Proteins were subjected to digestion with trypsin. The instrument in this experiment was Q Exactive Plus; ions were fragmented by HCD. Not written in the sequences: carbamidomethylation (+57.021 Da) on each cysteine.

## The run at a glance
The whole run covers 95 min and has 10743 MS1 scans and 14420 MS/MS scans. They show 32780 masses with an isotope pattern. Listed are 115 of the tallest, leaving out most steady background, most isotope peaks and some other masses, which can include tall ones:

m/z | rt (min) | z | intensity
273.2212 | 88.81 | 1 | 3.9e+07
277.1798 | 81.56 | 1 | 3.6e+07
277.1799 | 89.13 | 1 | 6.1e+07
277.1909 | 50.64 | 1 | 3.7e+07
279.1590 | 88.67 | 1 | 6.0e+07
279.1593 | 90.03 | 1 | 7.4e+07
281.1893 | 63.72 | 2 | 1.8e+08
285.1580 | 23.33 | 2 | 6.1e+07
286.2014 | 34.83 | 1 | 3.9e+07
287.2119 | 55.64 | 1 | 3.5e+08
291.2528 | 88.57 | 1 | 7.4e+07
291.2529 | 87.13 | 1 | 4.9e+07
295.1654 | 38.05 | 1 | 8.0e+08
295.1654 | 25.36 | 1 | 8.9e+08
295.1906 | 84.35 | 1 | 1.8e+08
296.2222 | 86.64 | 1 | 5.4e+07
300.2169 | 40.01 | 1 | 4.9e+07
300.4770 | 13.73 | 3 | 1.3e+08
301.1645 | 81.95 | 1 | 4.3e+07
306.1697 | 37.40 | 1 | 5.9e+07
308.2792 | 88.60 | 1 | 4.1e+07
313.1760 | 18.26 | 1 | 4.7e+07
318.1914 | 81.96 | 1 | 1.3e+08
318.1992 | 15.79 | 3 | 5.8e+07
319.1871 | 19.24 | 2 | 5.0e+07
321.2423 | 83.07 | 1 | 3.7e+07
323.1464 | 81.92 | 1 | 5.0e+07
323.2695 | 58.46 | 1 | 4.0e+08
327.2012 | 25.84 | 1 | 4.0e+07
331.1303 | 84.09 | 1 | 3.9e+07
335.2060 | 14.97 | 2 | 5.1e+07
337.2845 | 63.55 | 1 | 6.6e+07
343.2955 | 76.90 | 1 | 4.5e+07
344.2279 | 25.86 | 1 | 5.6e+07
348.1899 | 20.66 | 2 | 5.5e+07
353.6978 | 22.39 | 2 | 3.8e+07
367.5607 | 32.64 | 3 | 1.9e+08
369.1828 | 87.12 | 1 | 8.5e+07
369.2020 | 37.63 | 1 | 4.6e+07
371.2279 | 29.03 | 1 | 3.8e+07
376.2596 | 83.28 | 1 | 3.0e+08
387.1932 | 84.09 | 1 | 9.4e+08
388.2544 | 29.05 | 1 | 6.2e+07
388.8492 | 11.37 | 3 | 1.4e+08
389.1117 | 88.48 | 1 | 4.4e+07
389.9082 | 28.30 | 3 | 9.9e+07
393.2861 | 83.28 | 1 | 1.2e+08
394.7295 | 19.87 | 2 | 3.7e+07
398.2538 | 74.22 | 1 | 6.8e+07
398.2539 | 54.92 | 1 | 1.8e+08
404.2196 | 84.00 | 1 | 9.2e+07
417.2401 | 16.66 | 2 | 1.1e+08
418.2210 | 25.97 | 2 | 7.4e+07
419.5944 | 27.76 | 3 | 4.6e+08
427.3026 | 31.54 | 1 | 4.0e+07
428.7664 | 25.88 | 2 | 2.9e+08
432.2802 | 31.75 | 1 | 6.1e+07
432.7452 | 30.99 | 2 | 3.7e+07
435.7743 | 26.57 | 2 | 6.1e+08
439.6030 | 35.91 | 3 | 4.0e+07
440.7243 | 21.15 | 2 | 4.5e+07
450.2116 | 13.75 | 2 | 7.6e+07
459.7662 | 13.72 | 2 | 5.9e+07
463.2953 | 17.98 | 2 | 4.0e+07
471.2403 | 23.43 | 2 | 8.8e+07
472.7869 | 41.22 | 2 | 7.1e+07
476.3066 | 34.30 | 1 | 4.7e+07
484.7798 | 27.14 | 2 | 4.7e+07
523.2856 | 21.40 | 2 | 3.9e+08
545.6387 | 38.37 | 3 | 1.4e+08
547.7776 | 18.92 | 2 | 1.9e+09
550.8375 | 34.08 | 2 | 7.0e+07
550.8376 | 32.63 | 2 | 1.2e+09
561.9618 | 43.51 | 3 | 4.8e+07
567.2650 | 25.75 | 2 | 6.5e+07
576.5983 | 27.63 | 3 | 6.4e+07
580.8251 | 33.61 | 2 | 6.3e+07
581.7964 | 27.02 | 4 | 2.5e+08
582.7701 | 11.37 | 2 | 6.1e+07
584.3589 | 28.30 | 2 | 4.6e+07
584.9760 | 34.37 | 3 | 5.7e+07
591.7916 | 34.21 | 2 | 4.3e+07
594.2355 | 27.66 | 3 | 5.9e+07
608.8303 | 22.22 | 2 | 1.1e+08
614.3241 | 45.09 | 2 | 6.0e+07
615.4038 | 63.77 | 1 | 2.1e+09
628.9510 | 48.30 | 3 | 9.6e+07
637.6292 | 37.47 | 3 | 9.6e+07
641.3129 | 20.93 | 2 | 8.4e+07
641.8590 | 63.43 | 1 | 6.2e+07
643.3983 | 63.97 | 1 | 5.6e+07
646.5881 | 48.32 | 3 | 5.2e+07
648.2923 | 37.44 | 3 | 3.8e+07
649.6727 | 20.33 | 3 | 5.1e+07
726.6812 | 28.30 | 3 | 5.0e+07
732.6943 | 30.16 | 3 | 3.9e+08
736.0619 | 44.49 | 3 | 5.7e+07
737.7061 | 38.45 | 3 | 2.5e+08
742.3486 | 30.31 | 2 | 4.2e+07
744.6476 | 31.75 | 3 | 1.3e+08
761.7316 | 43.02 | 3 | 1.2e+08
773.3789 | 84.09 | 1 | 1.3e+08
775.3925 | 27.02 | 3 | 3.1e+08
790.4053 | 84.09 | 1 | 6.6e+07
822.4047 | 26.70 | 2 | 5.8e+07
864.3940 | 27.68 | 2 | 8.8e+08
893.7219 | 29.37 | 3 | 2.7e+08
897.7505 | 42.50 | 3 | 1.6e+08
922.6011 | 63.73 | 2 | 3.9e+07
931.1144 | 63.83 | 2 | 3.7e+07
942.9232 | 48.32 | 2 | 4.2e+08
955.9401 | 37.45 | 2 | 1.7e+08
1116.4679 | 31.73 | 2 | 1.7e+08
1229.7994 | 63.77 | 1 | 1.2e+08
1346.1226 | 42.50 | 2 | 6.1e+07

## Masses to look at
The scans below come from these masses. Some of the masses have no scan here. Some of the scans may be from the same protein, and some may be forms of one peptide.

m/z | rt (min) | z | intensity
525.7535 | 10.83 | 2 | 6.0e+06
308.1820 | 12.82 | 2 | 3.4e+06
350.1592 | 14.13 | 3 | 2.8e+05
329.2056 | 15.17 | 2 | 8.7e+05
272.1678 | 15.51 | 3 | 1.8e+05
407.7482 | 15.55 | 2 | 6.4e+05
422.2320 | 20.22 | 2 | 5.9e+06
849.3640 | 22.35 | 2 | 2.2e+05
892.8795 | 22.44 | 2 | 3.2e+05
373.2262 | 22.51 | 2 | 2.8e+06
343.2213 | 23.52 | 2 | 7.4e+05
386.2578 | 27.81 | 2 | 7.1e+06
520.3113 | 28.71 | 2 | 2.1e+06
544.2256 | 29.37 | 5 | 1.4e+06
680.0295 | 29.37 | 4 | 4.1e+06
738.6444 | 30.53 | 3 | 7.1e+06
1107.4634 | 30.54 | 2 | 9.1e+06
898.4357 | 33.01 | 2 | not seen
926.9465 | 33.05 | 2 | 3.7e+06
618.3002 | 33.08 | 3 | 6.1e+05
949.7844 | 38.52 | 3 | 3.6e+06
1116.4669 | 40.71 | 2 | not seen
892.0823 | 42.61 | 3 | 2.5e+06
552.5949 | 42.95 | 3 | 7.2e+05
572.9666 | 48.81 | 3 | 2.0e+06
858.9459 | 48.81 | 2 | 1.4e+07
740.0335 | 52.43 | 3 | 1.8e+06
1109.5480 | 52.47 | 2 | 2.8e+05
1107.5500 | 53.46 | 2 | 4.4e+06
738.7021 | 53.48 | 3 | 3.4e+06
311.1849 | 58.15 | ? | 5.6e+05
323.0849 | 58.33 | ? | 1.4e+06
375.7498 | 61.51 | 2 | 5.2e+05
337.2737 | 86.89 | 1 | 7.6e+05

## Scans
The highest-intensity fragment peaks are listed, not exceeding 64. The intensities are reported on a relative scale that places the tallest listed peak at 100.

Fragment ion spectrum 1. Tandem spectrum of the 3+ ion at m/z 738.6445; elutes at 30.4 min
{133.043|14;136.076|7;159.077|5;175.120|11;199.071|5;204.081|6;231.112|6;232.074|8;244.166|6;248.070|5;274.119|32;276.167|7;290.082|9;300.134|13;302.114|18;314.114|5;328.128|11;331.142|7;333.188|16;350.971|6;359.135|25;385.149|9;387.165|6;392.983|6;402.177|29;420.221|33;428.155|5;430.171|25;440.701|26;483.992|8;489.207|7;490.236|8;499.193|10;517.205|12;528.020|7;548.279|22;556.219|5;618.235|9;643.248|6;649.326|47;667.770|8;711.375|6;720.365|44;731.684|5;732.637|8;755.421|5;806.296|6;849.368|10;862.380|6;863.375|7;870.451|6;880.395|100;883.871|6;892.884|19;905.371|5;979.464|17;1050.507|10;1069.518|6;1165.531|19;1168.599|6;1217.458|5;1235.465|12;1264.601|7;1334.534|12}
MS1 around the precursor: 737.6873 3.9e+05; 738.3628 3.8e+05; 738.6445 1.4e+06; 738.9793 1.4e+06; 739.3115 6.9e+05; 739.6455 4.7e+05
Explained peaks: imm(C(cam)) (133.043), internal AS (159.077), y1 (175.120), internal CA-28 (204.081), internal CA (232.074), internal SC (248.070), a3 (274.119), y2 (276.167), internal CE (290.082), b3 (302.114), a4 (331.142), y3 (333.188), b4 (359.135), a5 (402.177), y4 (420.221), b5 (430.171), y8(2+) (440.701), a6 (489.207), y9(2+) (490.236), b6-18 (499.193), b6 (517.205), y5 (548.279), b7-18 (556.219), b8-18 (643.248), y6 (649.326), y7 (720.365), prec-18(3+) (732.637), y16(2+) (849.368), y8-18 (862.380), y8-17 (863.375), y8 (880.395), y17-18(2+) (883.871), y17(2+) (892.884), y9 (979.464), y10 (1050.507), y11 (1165.531), b13-18 (1217.458), b13 (1235.465), y12 (1264.601), b14 (1334.534)
Match: D[Dehydrated]GFGASGSCEVDAVCATQSGTR [highly likely]

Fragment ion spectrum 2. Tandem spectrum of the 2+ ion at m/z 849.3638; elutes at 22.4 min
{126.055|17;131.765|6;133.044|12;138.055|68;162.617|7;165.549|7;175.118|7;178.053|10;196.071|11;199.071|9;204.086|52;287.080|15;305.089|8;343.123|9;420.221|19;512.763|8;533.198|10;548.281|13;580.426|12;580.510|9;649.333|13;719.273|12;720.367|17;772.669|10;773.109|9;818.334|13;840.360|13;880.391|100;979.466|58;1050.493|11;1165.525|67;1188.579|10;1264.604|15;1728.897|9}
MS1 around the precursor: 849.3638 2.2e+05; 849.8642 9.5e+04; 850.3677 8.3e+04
Against scan 1, the neutral mass is about 516.20 Da lighter. Shared peaks include scan 1's y5, y6, y7, y8, y9, y10, y11 and y12. Shifted by that mass: scan 1's b13 to 719.273 (b7 here), b14 to 818.334 (b8 here).
Explained peaks: imm(C(cam)) (133.044), y1 (175.118), b3-18 (287.080), b3 (305.089), y4 (420.221), b5 (533.198), y5 (548.281), y6 (649.333), b7 (719.273), y7 (720.367), b8 (818.334), prec-18(2+) (840.360), y8 (880.391), y9 (979.466), y10 (1050.493), y11 (1165.525), y12 (1264.604)
Match: GSCEVDAVCATQSGTR [almost certain]

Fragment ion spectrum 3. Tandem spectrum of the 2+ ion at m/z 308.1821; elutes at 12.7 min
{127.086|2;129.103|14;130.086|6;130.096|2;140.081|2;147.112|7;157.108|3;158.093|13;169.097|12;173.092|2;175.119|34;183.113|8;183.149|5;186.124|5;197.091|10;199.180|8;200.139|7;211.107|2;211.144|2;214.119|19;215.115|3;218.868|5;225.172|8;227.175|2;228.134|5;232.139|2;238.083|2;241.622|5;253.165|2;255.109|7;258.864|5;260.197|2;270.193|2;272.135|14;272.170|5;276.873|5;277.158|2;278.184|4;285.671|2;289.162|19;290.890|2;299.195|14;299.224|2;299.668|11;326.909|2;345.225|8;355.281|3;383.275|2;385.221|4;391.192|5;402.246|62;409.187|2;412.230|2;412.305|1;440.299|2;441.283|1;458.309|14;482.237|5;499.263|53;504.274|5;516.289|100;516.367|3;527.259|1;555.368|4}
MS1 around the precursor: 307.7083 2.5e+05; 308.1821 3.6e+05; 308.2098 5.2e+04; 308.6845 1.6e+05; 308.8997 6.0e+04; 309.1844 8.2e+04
Explained peaks: a2 (129.103), y1-18 (157.108), y1-17 (158.093), y1 (175.119), a3 (186.124), b3 (214.119), y2-17 (215.115), internal GGI (228.134), y2 (232.139), prec-17(2+) (299.668), y3 (345.225), y4-17 (385.221), y4 (402.246), y6-17 (499.263), y6 (516.289)
Match: VGGGIGR [less likely] / VGGGLGR [less likely]

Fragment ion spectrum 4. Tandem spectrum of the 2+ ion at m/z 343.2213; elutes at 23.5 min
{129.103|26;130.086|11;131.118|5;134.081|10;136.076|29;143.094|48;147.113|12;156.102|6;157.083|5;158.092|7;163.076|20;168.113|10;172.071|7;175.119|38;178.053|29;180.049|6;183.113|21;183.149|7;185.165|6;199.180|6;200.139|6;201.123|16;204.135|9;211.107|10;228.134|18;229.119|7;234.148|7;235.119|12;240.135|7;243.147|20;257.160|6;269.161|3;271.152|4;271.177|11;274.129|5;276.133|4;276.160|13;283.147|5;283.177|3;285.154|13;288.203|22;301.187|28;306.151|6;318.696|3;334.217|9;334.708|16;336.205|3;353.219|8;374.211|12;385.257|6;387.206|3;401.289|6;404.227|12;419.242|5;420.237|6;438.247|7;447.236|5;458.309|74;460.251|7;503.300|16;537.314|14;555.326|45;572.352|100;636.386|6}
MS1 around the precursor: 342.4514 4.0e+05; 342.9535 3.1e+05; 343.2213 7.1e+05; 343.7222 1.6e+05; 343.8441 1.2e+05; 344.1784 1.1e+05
Explained peaks: -
Match: none found

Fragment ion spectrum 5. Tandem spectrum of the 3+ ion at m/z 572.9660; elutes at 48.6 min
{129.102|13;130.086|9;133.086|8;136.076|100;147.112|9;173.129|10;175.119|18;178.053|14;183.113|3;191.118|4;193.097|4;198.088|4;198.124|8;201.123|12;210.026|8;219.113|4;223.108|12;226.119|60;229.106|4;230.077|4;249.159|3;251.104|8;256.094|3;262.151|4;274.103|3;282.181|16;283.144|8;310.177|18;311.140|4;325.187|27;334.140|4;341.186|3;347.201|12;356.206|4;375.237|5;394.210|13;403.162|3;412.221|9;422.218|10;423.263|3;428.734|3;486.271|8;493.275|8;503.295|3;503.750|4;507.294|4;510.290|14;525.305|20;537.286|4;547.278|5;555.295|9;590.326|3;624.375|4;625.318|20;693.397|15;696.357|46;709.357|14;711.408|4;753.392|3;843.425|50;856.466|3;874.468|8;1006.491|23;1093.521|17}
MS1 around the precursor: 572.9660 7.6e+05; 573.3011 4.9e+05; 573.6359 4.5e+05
Explained peaks: y1-18 (129.102), y1-17 (130.086), imm(Y) (136.076), y1 (147.112), a2 (173.129), b2-18 (183.113), internal FA-28 (191.118), internal PQ-28 (198.124), b2 (201.123), internal FA (219.113), internal SY-28 (223.108), internal PQ (226.119), internal SY (251.104), internal ADS-18 (256.094), internal ADS (274.103), b3-18 (282.181), internal YF-28 (283.144), y2 (310.177), internal YF (311.140), internal VPQ (325.187), internal FAD (334.140), internal SVPQ (412.221), y7(2+) (422.218), y3 (423.263), y8(2+) (503.750), b5-18 (507.294), y4 (510.290), b5 (525.305), b6 (624.375), y5 (625.318), b7-18 (693.397), y6 (696.357), y12(2+) (709.357), b7 (711.408), y7 (843.425), b8-18 (856.466), b8 (874.468), y8 (1006.491), y9 (1093.521)
Match: LSVPQVSYFADSLYK [almost certain]

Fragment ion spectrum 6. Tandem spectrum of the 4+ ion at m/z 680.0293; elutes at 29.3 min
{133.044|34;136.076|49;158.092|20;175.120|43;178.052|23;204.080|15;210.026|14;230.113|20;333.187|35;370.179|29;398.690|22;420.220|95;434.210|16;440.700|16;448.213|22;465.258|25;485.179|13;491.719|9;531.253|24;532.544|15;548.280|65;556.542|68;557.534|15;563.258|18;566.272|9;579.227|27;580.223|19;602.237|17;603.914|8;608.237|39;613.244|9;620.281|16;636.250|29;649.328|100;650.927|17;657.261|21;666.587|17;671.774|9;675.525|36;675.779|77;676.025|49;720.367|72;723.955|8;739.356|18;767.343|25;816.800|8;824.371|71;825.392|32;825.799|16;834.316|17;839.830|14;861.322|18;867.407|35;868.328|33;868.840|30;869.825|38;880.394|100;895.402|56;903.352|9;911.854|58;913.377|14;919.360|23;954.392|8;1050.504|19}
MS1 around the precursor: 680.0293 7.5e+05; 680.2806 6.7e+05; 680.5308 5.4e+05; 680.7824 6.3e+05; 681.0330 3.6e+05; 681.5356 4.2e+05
Against scan 2, the neutral mass is about 1019.38 Da heavier. The peaks in common include scan 2's y1, y4, y5, y6, y7, y8 and y10.
Explained peaks: imm(C(cam)) (133.044), imm(Y) (136.076), y1-17 (158.092), y1 (175.120), internal TQ (230.113), y3 (333.187), y4 (420.220), y8(2+) (440.700), b9(2+) (448.213), b10(2+) (491.719), y5-17 (531.253), y5 (548.280), b5 (563.258), y11(2+) (602.237), b6 (620.281), y6 (649.328), prec-18(4+) (675.525), prec-17(4+) (675.779), prec-17(4+)+i (676.025), y7 (720.367), a7 (739.356), b7 (767.343), b8 (824.371), b16-17(2+) (825.799), b16(2+) (834.316), y15(2+) (839.830), b17-17(2+) (861.322), a9 (867.407), y16(2+) (868.328), b17(2+) (869.825), y8 (880.394), b9 (895.402), y17-17(2+) (903.352), y17(2+) (911.854), b18(2+) (919.360), y10 (1050.504)
Match: AGYRDGFGASGSCEVDAVCATQSGTR + a calcium ion in place of two protons (+37.947 Da) (site open) [highly likely]

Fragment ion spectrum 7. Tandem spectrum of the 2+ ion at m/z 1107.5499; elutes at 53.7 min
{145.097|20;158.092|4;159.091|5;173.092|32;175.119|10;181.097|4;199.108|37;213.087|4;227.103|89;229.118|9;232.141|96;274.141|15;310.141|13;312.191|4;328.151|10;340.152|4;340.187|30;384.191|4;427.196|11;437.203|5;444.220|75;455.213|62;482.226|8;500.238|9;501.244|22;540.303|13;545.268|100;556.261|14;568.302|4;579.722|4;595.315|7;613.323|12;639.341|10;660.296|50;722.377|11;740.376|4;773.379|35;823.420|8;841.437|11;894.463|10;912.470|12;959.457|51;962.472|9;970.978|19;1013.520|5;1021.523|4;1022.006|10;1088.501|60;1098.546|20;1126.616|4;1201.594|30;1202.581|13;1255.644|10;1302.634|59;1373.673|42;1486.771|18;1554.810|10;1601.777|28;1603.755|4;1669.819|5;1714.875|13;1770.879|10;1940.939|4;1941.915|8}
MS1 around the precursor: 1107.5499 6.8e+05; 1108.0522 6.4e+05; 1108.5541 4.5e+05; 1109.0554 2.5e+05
Explained peaks: a2 (145.097), y1-17 (158.092), imm(W) (159.091), b2 (173.092), y1 (175.119), internal TP-18 (181.097), internal TP (199.108), internal PD (213.087), internal PE (227.103), internal ID (229.118), y2 (232.141), b3 (274.141), internal TPE-18 (310.141), internal TPE (328.151), internal PEI (340.187), y4-17 (427.196), y4 (444.220), internal PEID (455.213), b5-18 (482.226), b5 (500.238), y5 (545.268), internal PEIDL (568.302), b6-18 (595.315), b6 (613.323), internal PEIDLA (639.341), y6 (660.296), y7 (773.379), b8-18 (823.420), b8 (841.437), b9-18 (894.463), b9 (912.470), y8 (959.457), y17-17(2+) (962.472), y17(2+) (970.978), b10 (1013.520), y18(2+) (1021.523), y9 (1088.501), prec-18(2+) (1098.546), b11 (1126.616), y10 (1201.594), b12 (1255.644), y11 (1302.634), y12 (1373.673), y13 (1486.771), b14 (1554.810), y14 (1601.777), b15 (1669.819), y15 (1714.875), b16 (1770.879), y17 (1940.939)
Match: TATPEIDLATLEWIDTPDGR [almost certain]

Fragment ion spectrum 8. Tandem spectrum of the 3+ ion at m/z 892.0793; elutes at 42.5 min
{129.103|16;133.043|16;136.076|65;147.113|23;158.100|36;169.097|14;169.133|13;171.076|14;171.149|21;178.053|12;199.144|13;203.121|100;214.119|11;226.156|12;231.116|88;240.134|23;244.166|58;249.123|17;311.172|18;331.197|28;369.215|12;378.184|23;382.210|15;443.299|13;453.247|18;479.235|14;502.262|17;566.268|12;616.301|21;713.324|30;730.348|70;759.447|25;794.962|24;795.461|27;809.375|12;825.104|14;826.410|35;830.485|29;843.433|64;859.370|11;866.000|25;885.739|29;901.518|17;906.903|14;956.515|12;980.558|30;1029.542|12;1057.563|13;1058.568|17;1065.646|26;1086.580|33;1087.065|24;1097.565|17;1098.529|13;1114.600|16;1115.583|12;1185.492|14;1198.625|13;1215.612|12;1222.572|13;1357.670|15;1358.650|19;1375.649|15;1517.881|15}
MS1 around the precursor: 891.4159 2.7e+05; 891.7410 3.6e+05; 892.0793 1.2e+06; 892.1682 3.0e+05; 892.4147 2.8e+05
Explained peaks: -
Match: no peptide assigned

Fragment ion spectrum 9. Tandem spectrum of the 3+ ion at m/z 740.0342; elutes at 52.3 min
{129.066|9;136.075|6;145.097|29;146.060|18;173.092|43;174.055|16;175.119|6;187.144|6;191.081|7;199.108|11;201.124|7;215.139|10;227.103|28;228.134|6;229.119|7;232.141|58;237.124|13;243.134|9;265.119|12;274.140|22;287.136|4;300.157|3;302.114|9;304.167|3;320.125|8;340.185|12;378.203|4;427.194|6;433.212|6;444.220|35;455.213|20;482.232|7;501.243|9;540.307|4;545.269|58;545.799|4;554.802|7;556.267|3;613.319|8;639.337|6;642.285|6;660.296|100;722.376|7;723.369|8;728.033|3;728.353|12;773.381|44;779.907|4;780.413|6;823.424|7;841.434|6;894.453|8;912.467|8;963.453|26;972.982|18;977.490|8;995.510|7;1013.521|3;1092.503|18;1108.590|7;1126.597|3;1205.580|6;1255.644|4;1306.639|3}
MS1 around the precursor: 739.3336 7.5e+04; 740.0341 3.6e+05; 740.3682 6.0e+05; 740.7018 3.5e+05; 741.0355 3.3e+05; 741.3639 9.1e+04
Compared with scan 7, the neutral mass is about 4.00 Da heavier. Recurring here: that scan's b11, b12, y1, y2, y4, y5, y6 and y7. Shifted by that mass, divided by the ion's charge: that scan's y8 to 963.453, y9 to 1092.503, y10 to 1205.580, y11 to 1306.639, y17(2+) to 972.982.
Explained peaks: a2 (145.097), b2 (173.092), y1 (175.119), internal TL-28 (187.144), internal TP (199.108), internal ID-28 (201.124), internal TL (215.139), internal PE (227.103), internal ID (229.119), y2 (232.141), internal EI (243.134), b3 (274.140), internal DLA (300.157), internal EW[Trp->Kynurenin]-18 (302.114), internal W[Trp->Kynurenin]I (304.167), internal EW[Trp->Kynurenin] (320.125), internal PEI (340.185), y4-17 (427.194), internal LEW[Trp->Kynurenin] (433.212), y4 (444.220), internal PEID (455.213), y8(2+) (482.232), y5 (545.269), b6 (613.319), internal PEIDLA (639.337), y6-18 (642.285), y6 (660.296), b7 (728.353), y7 (773.381), b8-18 (823.424), b8 (841.434), b9-18 (894.453), b9 (912.467), y8 (963.453), y17(2+) (972.982), b10-18 (995.510), b10 (1013.521), y9 (1092.503), b11-18 (1108.590), b11 (1126.597), y10 (1205.580), b12 (1255.644), y11 (1306.639)
Match: TATPEIDLATLEW[Trp->Kynurenin]IDTPDGR [highly likely]

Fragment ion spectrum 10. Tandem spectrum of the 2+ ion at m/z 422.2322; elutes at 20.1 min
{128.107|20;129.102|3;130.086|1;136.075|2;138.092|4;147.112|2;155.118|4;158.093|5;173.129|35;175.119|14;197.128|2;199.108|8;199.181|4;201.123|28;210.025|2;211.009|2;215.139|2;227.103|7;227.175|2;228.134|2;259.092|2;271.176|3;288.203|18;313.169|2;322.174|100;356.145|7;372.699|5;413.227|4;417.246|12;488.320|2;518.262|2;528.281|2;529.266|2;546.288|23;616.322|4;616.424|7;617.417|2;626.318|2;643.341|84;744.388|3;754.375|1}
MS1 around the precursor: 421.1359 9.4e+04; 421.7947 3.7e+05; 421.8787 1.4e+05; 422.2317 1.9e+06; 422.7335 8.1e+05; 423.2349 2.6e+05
Explained peaks: y1-17 (158.093), a2 (173.129), y1 (175.119), internal PE-28 (199.108), b2 (201.123), internal PE (227.103), internal EE (259.092), y2-17 (271.176), y2 (288.203), y5-18(2+) (313.169), y5(2+) (322.174), internal PEE (356.145), prec-18(2+) (413.227), y3 (417.246), y4-18 (528.281), y4-17 (529.266), y4 (546.288), y5-17 (626.318), y5 (643.341)
Match: LSPEEIR [highly likely]

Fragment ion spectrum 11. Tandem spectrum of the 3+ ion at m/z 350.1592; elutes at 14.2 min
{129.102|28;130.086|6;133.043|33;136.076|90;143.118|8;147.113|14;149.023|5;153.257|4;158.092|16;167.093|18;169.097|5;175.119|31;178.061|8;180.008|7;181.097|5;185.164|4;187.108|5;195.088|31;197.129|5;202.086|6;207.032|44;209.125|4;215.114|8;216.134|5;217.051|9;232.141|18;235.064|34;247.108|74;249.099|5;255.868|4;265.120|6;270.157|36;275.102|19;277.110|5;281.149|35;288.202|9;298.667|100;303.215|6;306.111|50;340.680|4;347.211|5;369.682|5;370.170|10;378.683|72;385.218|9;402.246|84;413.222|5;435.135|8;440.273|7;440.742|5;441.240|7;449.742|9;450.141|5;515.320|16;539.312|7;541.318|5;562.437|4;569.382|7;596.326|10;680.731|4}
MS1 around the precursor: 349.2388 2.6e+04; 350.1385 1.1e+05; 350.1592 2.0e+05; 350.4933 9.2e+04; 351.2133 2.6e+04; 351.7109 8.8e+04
Explained peaks: imm(C(cam)) (133.043), imm(Y) (136.076), y1-17 (158.092), internal GH-28 (167.093), y1 (175.119), internal GH (195.088), y2-17 (215.114), y2 (232.141), a2 (265.120), y5(2+) (270.157), b2-18 (275.102), y6(2+) (298.667), y7-17(2+) (370.170), y7(2+) (378.683), y4-17 (385.218), y4 (402.246), b3-18 (435.135), y6 (596.326)
Match: EYCGHGIGR [almost certain]

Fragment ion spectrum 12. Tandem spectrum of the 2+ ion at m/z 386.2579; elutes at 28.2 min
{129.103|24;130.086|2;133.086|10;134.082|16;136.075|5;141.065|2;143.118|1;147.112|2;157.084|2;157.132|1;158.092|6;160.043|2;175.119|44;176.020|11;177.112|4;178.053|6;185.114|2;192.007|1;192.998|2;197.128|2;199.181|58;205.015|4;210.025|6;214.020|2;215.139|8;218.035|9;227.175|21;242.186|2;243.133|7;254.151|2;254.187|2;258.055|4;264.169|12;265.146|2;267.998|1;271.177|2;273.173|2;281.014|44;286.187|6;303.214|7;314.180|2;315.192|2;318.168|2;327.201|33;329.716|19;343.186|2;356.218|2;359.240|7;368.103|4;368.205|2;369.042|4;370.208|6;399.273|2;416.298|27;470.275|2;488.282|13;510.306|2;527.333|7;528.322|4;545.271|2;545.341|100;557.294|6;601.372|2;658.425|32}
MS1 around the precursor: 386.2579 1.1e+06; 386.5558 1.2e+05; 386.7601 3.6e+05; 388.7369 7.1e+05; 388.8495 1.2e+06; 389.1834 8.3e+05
Explained peaks: -
Match: no peptide assigned

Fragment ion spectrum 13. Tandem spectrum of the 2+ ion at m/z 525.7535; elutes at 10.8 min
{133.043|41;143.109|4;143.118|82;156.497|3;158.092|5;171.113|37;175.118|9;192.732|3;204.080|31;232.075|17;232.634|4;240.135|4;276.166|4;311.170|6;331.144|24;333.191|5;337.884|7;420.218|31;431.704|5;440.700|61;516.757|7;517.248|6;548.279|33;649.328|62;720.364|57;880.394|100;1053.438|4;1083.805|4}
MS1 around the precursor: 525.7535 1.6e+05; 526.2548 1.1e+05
Against scan 2, the neutral mass is about 647.22 Da lighter. The peaks in common include scan 2's y1, y4, y5, y6, y7 and y8. Moved by the same mass: that scan's b8 to 171.113 (b2 here).
Explained peaks: imm(C(cam)) (133.043), a2 (143.118), y1-17 (158.092), b2 (171.113), y1 (175.118), internal CA-28 (204.080), internal CA (232.075), y2 (276.166), b3 (331.144), y3 (333.191), y4 (420.218), y8(2+) (440.700), y5 (548.279), y6 (649.328), y7 (720.364), y8 (880.394)
Match: AVCATQSGTR [almost certain]

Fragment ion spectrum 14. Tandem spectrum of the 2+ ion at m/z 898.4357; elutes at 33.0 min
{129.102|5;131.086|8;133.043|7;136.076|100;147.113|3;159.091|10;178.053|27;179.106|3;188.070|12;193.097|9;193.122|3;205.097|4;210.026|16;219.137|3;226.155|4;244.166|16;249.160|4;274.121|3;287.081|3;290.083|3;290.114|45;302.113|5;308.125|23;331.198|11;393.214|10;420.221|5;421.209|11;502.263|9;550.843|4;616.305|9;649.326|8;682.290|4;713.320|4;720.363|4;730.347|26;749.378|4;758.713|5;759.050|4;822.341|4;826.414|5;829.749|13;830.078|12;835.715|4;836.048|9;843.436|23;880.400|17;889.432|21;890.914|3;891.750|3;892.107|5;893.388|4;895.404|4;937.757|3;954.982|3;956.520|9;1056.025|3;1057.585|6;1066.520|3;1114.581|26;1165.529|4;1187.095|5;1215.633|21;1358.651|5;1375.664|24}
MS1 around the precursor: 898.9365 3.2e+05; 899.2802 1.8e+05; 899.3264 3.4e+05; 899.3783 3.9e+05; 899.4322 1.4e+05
Explained peaks: y1-18 (129.102), imm(C(cam)) (133.043), imm(Y) (136.076), y1 (147.113), y2-18 (226.155), y2 (244.166), internal IC (274.121), b3-18 (290.114), b3 (308.125), y3 (331.198), a4 (393.214), b4 (421.209), y5 (502.263), y6 (616.305), b6 (682.290), y7-17 (713.320), y7 (730.347), b8-18 (822.341), y15(2+) (826.414), y8 (843.436), prec-18(2+) (889.432), y9 (956.520), b10 (1066.520), y11 (1114.581), y12 (1215.633), y13-17 (1358.651), y13 (1375.664)
Match: GSYICTGTLLNNGNSPK [almost certain]

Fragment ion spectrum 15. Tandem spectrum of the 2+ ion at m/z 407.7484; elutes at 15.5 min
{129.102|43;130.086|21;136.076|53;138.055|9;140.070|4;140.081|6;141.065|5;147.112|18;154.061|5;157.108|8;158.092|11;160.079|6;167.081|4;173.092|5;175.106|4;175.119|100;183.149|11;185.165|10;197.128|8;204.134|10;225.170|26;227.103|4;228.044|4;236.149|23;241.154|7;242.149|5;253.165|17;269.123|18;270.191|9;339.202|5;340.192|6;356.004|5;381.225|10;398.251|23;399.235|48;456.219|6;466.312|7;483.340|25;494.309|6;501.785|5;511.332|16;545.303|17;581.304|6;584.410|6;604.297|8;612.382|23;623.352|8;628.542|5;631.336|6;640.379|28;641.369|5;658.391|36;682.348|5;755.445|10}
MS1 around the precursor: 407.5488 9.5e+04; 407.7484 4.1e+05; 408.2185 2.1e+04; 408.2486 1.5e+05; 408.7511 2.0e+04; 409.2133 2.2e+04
Explained peaks: y1-18 (157.108), y1-17 (158.092), y1 (175.119), internal LGA (242.149), b2-17 (253.165), b2 (270.191), b4-17 (381.225), b4 (398.251), prec-17(2+) (399.235), a5 (483.340), b5-17 (494.309), b5 (511.332), y5 (545.303), a6 (612.382), b6-17 (623.352), b6 (640.379), y6-17 (641.369), y6 (658.391)
Match: RLGALER [highly likely]

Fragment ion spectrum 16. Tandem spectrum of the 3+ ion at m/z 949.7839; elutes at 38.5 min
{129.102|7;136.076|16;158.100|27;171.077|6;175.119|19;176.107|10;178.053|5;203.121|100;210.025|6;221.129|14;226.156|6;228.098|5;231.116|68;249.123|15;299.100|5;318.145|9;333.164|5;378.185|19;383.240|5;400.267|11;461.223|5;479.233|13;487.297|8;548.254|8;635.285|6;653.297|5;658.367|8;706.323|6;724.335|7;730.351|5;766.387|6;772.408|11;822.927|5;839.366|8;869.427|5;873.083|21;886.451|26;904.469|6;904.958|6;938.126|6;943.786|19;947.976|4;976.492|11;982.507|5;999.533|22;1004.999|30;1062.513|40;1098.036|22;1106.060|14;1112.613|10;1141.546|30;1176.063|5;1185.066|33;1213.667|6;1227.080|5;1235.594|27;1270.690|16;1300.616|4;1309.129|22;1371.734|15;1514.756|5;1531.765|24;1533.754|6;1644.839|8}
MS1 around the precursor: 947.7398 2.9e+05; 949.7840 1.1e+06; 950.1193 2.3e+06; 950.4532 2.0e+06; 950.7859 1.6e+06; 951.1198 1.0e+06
Explained peaks: imm(Y) (136.076), y1 (175.119), a2 (203.121), internal FT-28 (221.129), internal PK (226.156), b2 (231.116), internal FT (249.123), b3 (378.185), y3-17 (383.240), y3 (400.267), b4-18 (461.223), b4 (479.233), y4 (487.297), b5-18 (548.254), b6-18 (635.285), b6 (653.297), y6 (658.367), b7-18 (706.323), b7 (724.335), y14(2+) (766.387), y7 (772.408), y15(2+) (822.927), b8 (839.366), y8-17 (869.427), y25(3+) (873.083), y8 (886.451), y16(2+) (904.469), prec-18(3+) (943.786), y17(2+) (947.976), y18(2+) (976.492), y9-17 (982.507), y9 (999.533), y19(2+) (1004.999), y20(2+) (1062.513), y21(2+) (1098.036), y10 (1112.613), y22(2+) (1141.546), y23-18(2+) (1176.063), y23(2+) (1185.066), y11 (1213.667), y24-17(2+) (1227.080), y24(2+) (1235.594), y12 (1270.690), y25-17(2+) (1300.616), y25(2+) (1309.129), y13 (1371.734), y14-17 (1514.756), y14 (1531.765), y15 (1644.839)
Match: MVFTSSADGGSYICTGTLLNNGNSPKR [almost certain]

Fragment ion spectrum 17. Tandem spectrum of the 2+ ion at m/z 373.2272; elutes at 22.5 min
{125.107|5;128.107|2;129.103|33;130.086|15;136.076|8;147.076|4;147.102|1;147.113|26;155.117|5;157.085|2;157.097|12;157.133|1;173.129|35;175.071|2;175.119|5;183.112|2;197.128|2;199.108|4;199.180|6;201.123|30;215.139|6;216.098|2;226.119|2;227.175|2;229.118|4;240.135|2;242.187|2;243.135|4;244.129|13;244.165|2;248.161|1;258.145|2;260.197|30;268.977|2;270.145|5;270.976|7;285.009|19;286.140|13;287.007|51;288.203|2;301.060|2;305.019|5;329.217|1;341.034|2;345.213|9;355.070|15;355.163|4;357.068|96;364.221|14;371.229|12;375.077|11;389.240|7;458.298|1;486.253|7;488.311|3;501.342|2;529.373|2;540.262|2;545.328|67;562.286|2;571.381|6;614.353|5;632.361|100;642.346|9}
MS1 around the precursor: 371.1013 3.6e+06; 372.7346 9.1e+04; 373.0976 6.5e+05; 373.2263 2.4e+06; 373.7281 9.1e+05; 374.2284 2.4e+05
Explained peaks: y1-18 (129.103), y1-17 (130.086), y1 (147.113), a2 (173.129), b2-18 (183.112), b2 (201.123), b3-18 (240.135), y2-18 (242.187), b3 (258.145), y2 (260.197), internal GLD (286.140), prec-18(2+) (364.221), b4 (371.229), b5 (486.253), y4 (488.311), y5 (545.328)
Match: SIGLDLK [more likely than not] / ISGLDLK [less likely]

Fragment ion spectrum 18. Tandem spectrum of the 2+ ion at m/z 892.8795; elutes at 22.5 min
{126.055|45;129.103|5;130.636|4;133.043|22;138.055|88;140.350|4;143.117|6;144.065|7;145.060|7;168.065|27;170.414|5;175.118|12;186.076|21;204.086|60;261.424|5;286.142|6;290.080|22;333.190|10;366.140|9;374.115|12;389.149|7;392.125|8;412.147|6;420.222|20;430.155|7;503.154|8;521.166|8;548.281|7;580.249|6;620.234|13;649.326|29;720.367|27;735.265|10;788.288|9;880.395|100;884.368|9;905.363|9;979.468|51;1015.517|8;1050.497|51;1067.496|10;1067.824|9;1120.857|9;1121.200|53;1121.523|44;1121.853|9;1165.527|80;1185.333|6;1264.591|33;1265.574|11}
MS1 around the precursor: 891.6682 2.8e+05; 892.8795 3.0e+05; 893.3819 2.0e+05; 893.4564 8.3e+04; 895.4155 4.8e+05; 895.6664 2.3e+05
Compared with scan 2, this peptide measures about 87.03 Da heavier. Recurring here: scan 2's y5, y6, y7, y8, y9, y10, y11 and y12. Shifted by that mass: scan 2's b3 to 392.125 (b4 here), b5 to 620.234 (b6 here), b8 to 905.363 (b9 here).
Explained peaks: imm(C(cam)) (133.043), b2 (145.060), y1 (175.118), internal VDA (286.142), internal CE (290.080), y3 (333.190), b4-18 (374.115), internal CEV (389.149), b4 (392.125), y4 (420.222), b5-18 (503.154), b5 (521.166), y5 (548.281), b6 (620.234), y6 (649.326), y7 (720.367), b7 (735.265), b8-18 (788.288), y8 (880.395), prec-17(2+) (884.368), b9 (905.363), y9 (979.468), y10 (1050.497), y11 (1165.527), y12 (1264.591)
Match: SGSCEVDAVCATQSGTR [almost certain]

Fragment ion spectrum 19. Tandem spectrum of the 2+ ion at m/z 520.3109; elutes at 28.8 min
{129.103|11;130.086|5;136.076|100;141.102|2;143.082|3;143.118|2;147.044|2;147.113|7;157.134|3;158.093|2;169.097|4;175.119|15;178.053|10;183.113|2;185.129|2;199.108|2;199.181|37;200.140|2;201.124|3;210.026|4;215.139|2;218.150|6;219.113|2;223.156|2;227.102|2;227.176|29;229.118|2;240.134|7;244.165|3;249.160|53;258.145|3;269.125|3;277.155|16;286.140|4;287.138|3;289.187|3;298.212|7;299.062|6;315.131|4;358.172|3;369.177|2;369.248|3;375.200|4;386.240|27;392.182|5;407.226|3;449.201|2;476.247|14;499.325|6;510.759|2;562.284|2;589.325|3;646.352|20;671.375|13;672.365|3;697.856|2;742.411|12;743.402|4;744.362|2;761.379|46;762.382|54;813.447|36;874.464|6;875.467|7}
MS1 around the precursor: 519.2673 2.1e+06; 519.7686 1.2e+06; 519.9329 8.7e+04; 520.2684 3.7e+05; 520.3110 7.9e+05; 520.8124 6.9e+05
Explained peaks: y1-18 (129.103), y1-17 (130.086), y1 (147.113), a2 (199.181), b2 (227.176), internal NPG (269.125), internal AVD (286.140), b3 (298.212), y8(2+) (407.226), y7 (742.411), y8 (813.447)
Match: IIAVDINPGK [more likely than not]
Likely co-fragmented peptide: YLDGLTAER (2+, m/z 519.27): y1 (175.119), b2 (277.155), y3 (375.200), b3 (392.182), b4 (449.201), y4 (476.247), b5 (562.284), y6 (646.352), y7 (761.379), y8 (874.464)

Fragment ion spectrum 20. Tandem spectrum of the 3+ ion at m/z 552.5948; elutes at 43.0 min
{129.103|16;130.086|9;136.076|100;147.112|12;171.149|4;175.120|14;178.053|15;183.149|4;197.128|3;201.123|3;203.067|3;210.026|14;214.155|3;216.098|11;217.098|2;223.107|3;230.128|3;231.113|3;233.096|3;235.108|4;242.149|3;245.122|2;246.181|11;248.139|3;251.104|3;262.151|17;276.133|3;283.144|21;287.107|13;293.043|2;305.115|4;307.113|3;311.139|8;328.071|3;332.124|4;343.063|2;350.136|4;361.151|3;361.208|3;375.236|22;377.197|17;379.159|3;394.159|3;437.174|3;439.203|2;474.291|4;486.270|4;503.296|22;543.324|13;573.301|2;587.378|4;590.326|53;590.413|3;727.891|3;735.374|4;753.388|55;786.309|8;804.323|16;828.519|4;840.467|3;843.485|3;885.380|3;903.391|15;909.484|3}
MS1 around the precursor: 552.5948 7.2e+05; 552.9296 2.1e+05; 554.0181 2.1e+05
Explained peaks: imm(Y) (136.076), y1 (175.120), internal IS (201.123), internal SD (203.067), internal QI-28 (214.155), internal SQ (216.098), internal FS-18 (217.098), internal YS-28 (223.107), internal FS (235.108), internal QI (242.149), y2-17 (245.122), internal YS (251.104), y2 (262.151), a2 (283.144), b2 (311.139), internal FSD-18 (332.124), internal FSD (350.136), internal YSQ-18 (361.151), y3 (375.236), y6(2+) (377.197), internal YSQ (379.159), y4-17 (486.270), y4 (503.296), y5-17 (573.301), y5 (590.326), y6-18 (735.374), y6 (753.388), b7-18 (786.309), b7 (804.323), b8-18 (885.380), b8 (903.391), y8 (909.484)
Match: YFSDFSGVYSQISR [almost certain]

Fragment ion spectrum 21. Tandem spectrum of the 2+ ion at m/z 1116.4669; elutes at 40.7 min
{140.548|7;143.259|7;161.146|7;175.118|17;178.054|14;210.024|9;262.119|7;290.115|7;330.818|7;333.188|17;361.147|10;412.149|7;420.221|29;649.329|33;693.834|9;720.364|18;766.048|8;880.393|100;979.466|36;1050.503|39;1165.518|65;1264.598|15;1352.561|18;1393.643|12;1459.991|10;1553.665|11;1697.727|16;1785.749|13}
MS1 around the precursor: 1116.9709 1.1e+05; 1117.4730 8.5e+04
Compared with scan 1, this peptide measures about 18.01 Da heavier. The peaks in common include that scan's y4, y6, y7, y8, y9, y10, y11 and y12. Shifted by that mass: scan 1's b14 to 1352.561.
Explained peaks: y1 (175.118), internal GFG (262.119), y3 (333.188), y4 (420.221), y6 (649.329), y7 (720.364), y8 (880.393), y9 (979.466), y10 (1050.503), y11 (1165.518), y12 (1264.598), b14 (1352.561), y13 (1393.643), y14 (1553.665), y16 (1697.727)
Match: DGFGASGSCEVDAVCATQSGTR [almost certain]

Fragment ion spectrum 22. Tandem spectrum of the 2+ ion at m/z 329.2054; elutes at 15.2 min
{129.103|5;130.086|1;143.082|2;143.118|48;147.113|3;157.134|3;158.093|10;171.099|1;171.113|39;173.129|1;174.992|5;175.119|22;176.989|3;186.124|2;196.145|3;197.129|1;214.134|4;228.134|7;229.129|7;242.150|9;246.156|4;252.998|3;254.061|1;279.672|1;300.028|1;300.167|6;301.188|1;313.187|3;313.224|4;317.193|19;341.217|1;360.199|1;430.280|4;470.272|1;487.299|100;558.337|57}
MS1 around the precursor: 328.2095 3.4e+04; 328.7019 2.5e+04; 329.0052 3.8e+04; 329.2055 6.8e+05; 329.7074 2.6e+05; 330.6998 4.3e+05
Explained peaks: internal AA (143.082), a2 (143.118), y1-17 (158.093), b2 (171.113), y1 (175.119), y2-17 (229.129), b3 (242.150), y2 (246.156), y6(2+) (279.672), y3-17 (300.167), internal AAVA (313.187), a4 (313.224), y3 (317.193), b4 (341.217), y5-17 (470.272), y5 (487.299), y6 (558.337)
Match: VAAVAAR [almost certain]

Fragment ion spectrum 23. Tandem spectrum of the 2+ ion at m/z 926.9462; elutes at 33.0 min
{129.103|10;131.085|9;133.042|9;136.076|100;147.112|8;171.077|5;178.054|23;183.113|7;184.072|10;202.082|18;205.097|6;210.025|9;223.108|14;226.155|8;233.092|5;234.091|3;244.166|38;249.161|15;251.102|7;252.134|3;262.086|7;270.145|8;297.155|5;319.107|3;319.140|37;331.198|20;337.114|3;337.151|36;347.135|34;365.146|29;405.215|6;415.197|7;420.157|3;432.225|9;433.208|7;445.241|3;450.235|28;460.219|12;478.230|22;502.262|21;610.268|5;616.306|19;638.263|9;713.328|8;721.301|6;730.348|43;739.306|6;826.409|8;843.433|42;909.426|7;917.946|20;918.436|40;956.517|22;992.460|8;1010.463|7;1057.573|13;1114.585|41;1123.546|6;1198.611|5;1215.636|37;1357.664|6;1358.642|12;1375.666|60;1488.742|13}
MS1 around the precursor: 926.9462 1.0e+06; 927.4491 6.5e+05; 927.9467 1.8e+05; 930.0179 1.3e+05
Against scan 14, this peptide measures about 57.02 Da heavier. Recurring here: scan 14's y6, y7, y8, y9, y11, y12, y13 and y15(2+). Moved by the same mass: that scan's b3 to 365.146 (b4 here), b4 to 478.230 (b5 here), b6 to 739.306 (b7 here), b10 to 1123.546 (b11 here).
Explained peaks: y1-18 (129.103), imm(C(cam)) (133.042), imm(Y) (136.076), y1 (147.112), b3-18 (184.072), b3 (202.082), internal SY-28 (223.108), y2-18 (226.155), internal SY-18 (233.092), internal CT-28 (234.091), y2 (244.166), internal SY (251.102), internal CT (262.086), internal CTG (319.107), y3 (331.198), a4 (337.151), b4-18 (347.135), b4 (365.146), internal CTGT (420.157), y4 (445.241), a5 (450.235), b5-18 (460.219), b5 (478.230), y5 (502.262), a6 (610.268), y6 (616.306), b6 (638.263), y7-17 (713.328), b7-18 (721.301), y7 (730.348), b7 (739.306), y15(2+) (826.409), y8 (843.433), prec-18(2+) (917.946), prec-17(2+) (918.436), y9 (956.517), b10-18 (992.460), b10 (1010.463), y10 (1057.573), y11 (1114.585), b11 (1123.546), y12-17 (1198.611), y12 (1215.636), y13-18 (1357.664), y13-17 (1358.642), y13 (1375.666), y14 (1488.742)
Match: GGSYICTGTLLNNGNSPK [almost certain]

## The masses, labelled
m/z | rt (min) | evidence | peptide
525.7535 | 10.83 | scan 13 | AVCATQSGTR
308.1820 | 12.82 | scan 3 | VGGGIGR (only a guess)
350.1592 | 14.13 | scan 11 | EYCGHGIGR
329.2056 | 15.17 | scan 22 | VAAVAAR
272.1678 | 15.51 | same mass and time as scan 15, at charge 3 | RLGALER
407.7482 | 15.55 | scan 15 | RLGALER
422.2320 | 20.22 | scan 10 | LSPEEIR
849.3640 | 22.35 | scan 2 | GSCEVDAVCATQSGTR
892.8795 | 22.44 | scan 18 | SGSCEVDAVCATQSGTR
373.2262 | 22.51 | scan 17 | SIGLDLK (uncertain)
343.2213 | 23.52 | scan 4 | unknown
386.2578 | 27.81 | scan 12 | unknown
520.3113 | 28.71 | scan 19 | IIAVDINPGK (uncertain)
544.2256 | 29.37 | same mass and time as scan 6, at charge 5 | AGYRDGFGASGSCEVDAVCATQSGTR and a calcium ion in place of two protons (+37.947 Da), position not fixed by the fragments
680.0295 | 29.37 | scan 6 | AGYRDGFGASGSCEVDAVCATQSGTR with a calcium ion in place of two protons (+37.947 Da); the site is not settled
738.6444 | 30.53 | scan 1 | D[Dehydrated]GFGASGSCEVDAVCATQSGTR
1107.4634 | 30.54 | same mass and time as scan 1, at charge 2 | D[Dehydrated]GFGASGSCEVDAVCATQSGTR
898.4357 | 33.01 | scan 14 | GSYICTGTLLNNGNSPK
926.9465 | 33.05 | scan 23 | GGSYICTGTLLNNGNSPK
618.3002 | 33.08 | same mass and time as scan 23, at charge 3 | GGSYICTGTLLNNGNSPK
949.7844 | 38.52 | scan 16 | MVFTSSADGGSYICTGTLLNNGNSPKR
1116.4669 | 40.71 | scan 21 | DGFGASGSCEVDAVCATQSGTR
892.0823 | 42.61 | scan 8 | unknown
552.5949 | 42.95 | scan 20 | YFSDFSGVYSQISR
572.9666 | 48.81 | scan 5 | LSVPQVSYFADSLYK
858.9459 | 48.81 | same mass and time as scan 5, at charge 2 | LSVPQVSYFADSLYK
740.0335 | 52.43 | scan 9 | TATPEIDLATLEW[Trp->Kynurenin]IDTPDGR
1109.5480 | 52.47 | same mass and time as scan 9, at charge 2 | TATPEIDLATLEW[Trp->Kynurenin]IDTPDGR
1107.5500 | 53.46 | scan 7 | TATPEIDLATLEWIDTPDGR
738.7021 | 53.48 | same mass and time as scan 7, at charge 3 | TATPEIDLATLEWIDTPDGR
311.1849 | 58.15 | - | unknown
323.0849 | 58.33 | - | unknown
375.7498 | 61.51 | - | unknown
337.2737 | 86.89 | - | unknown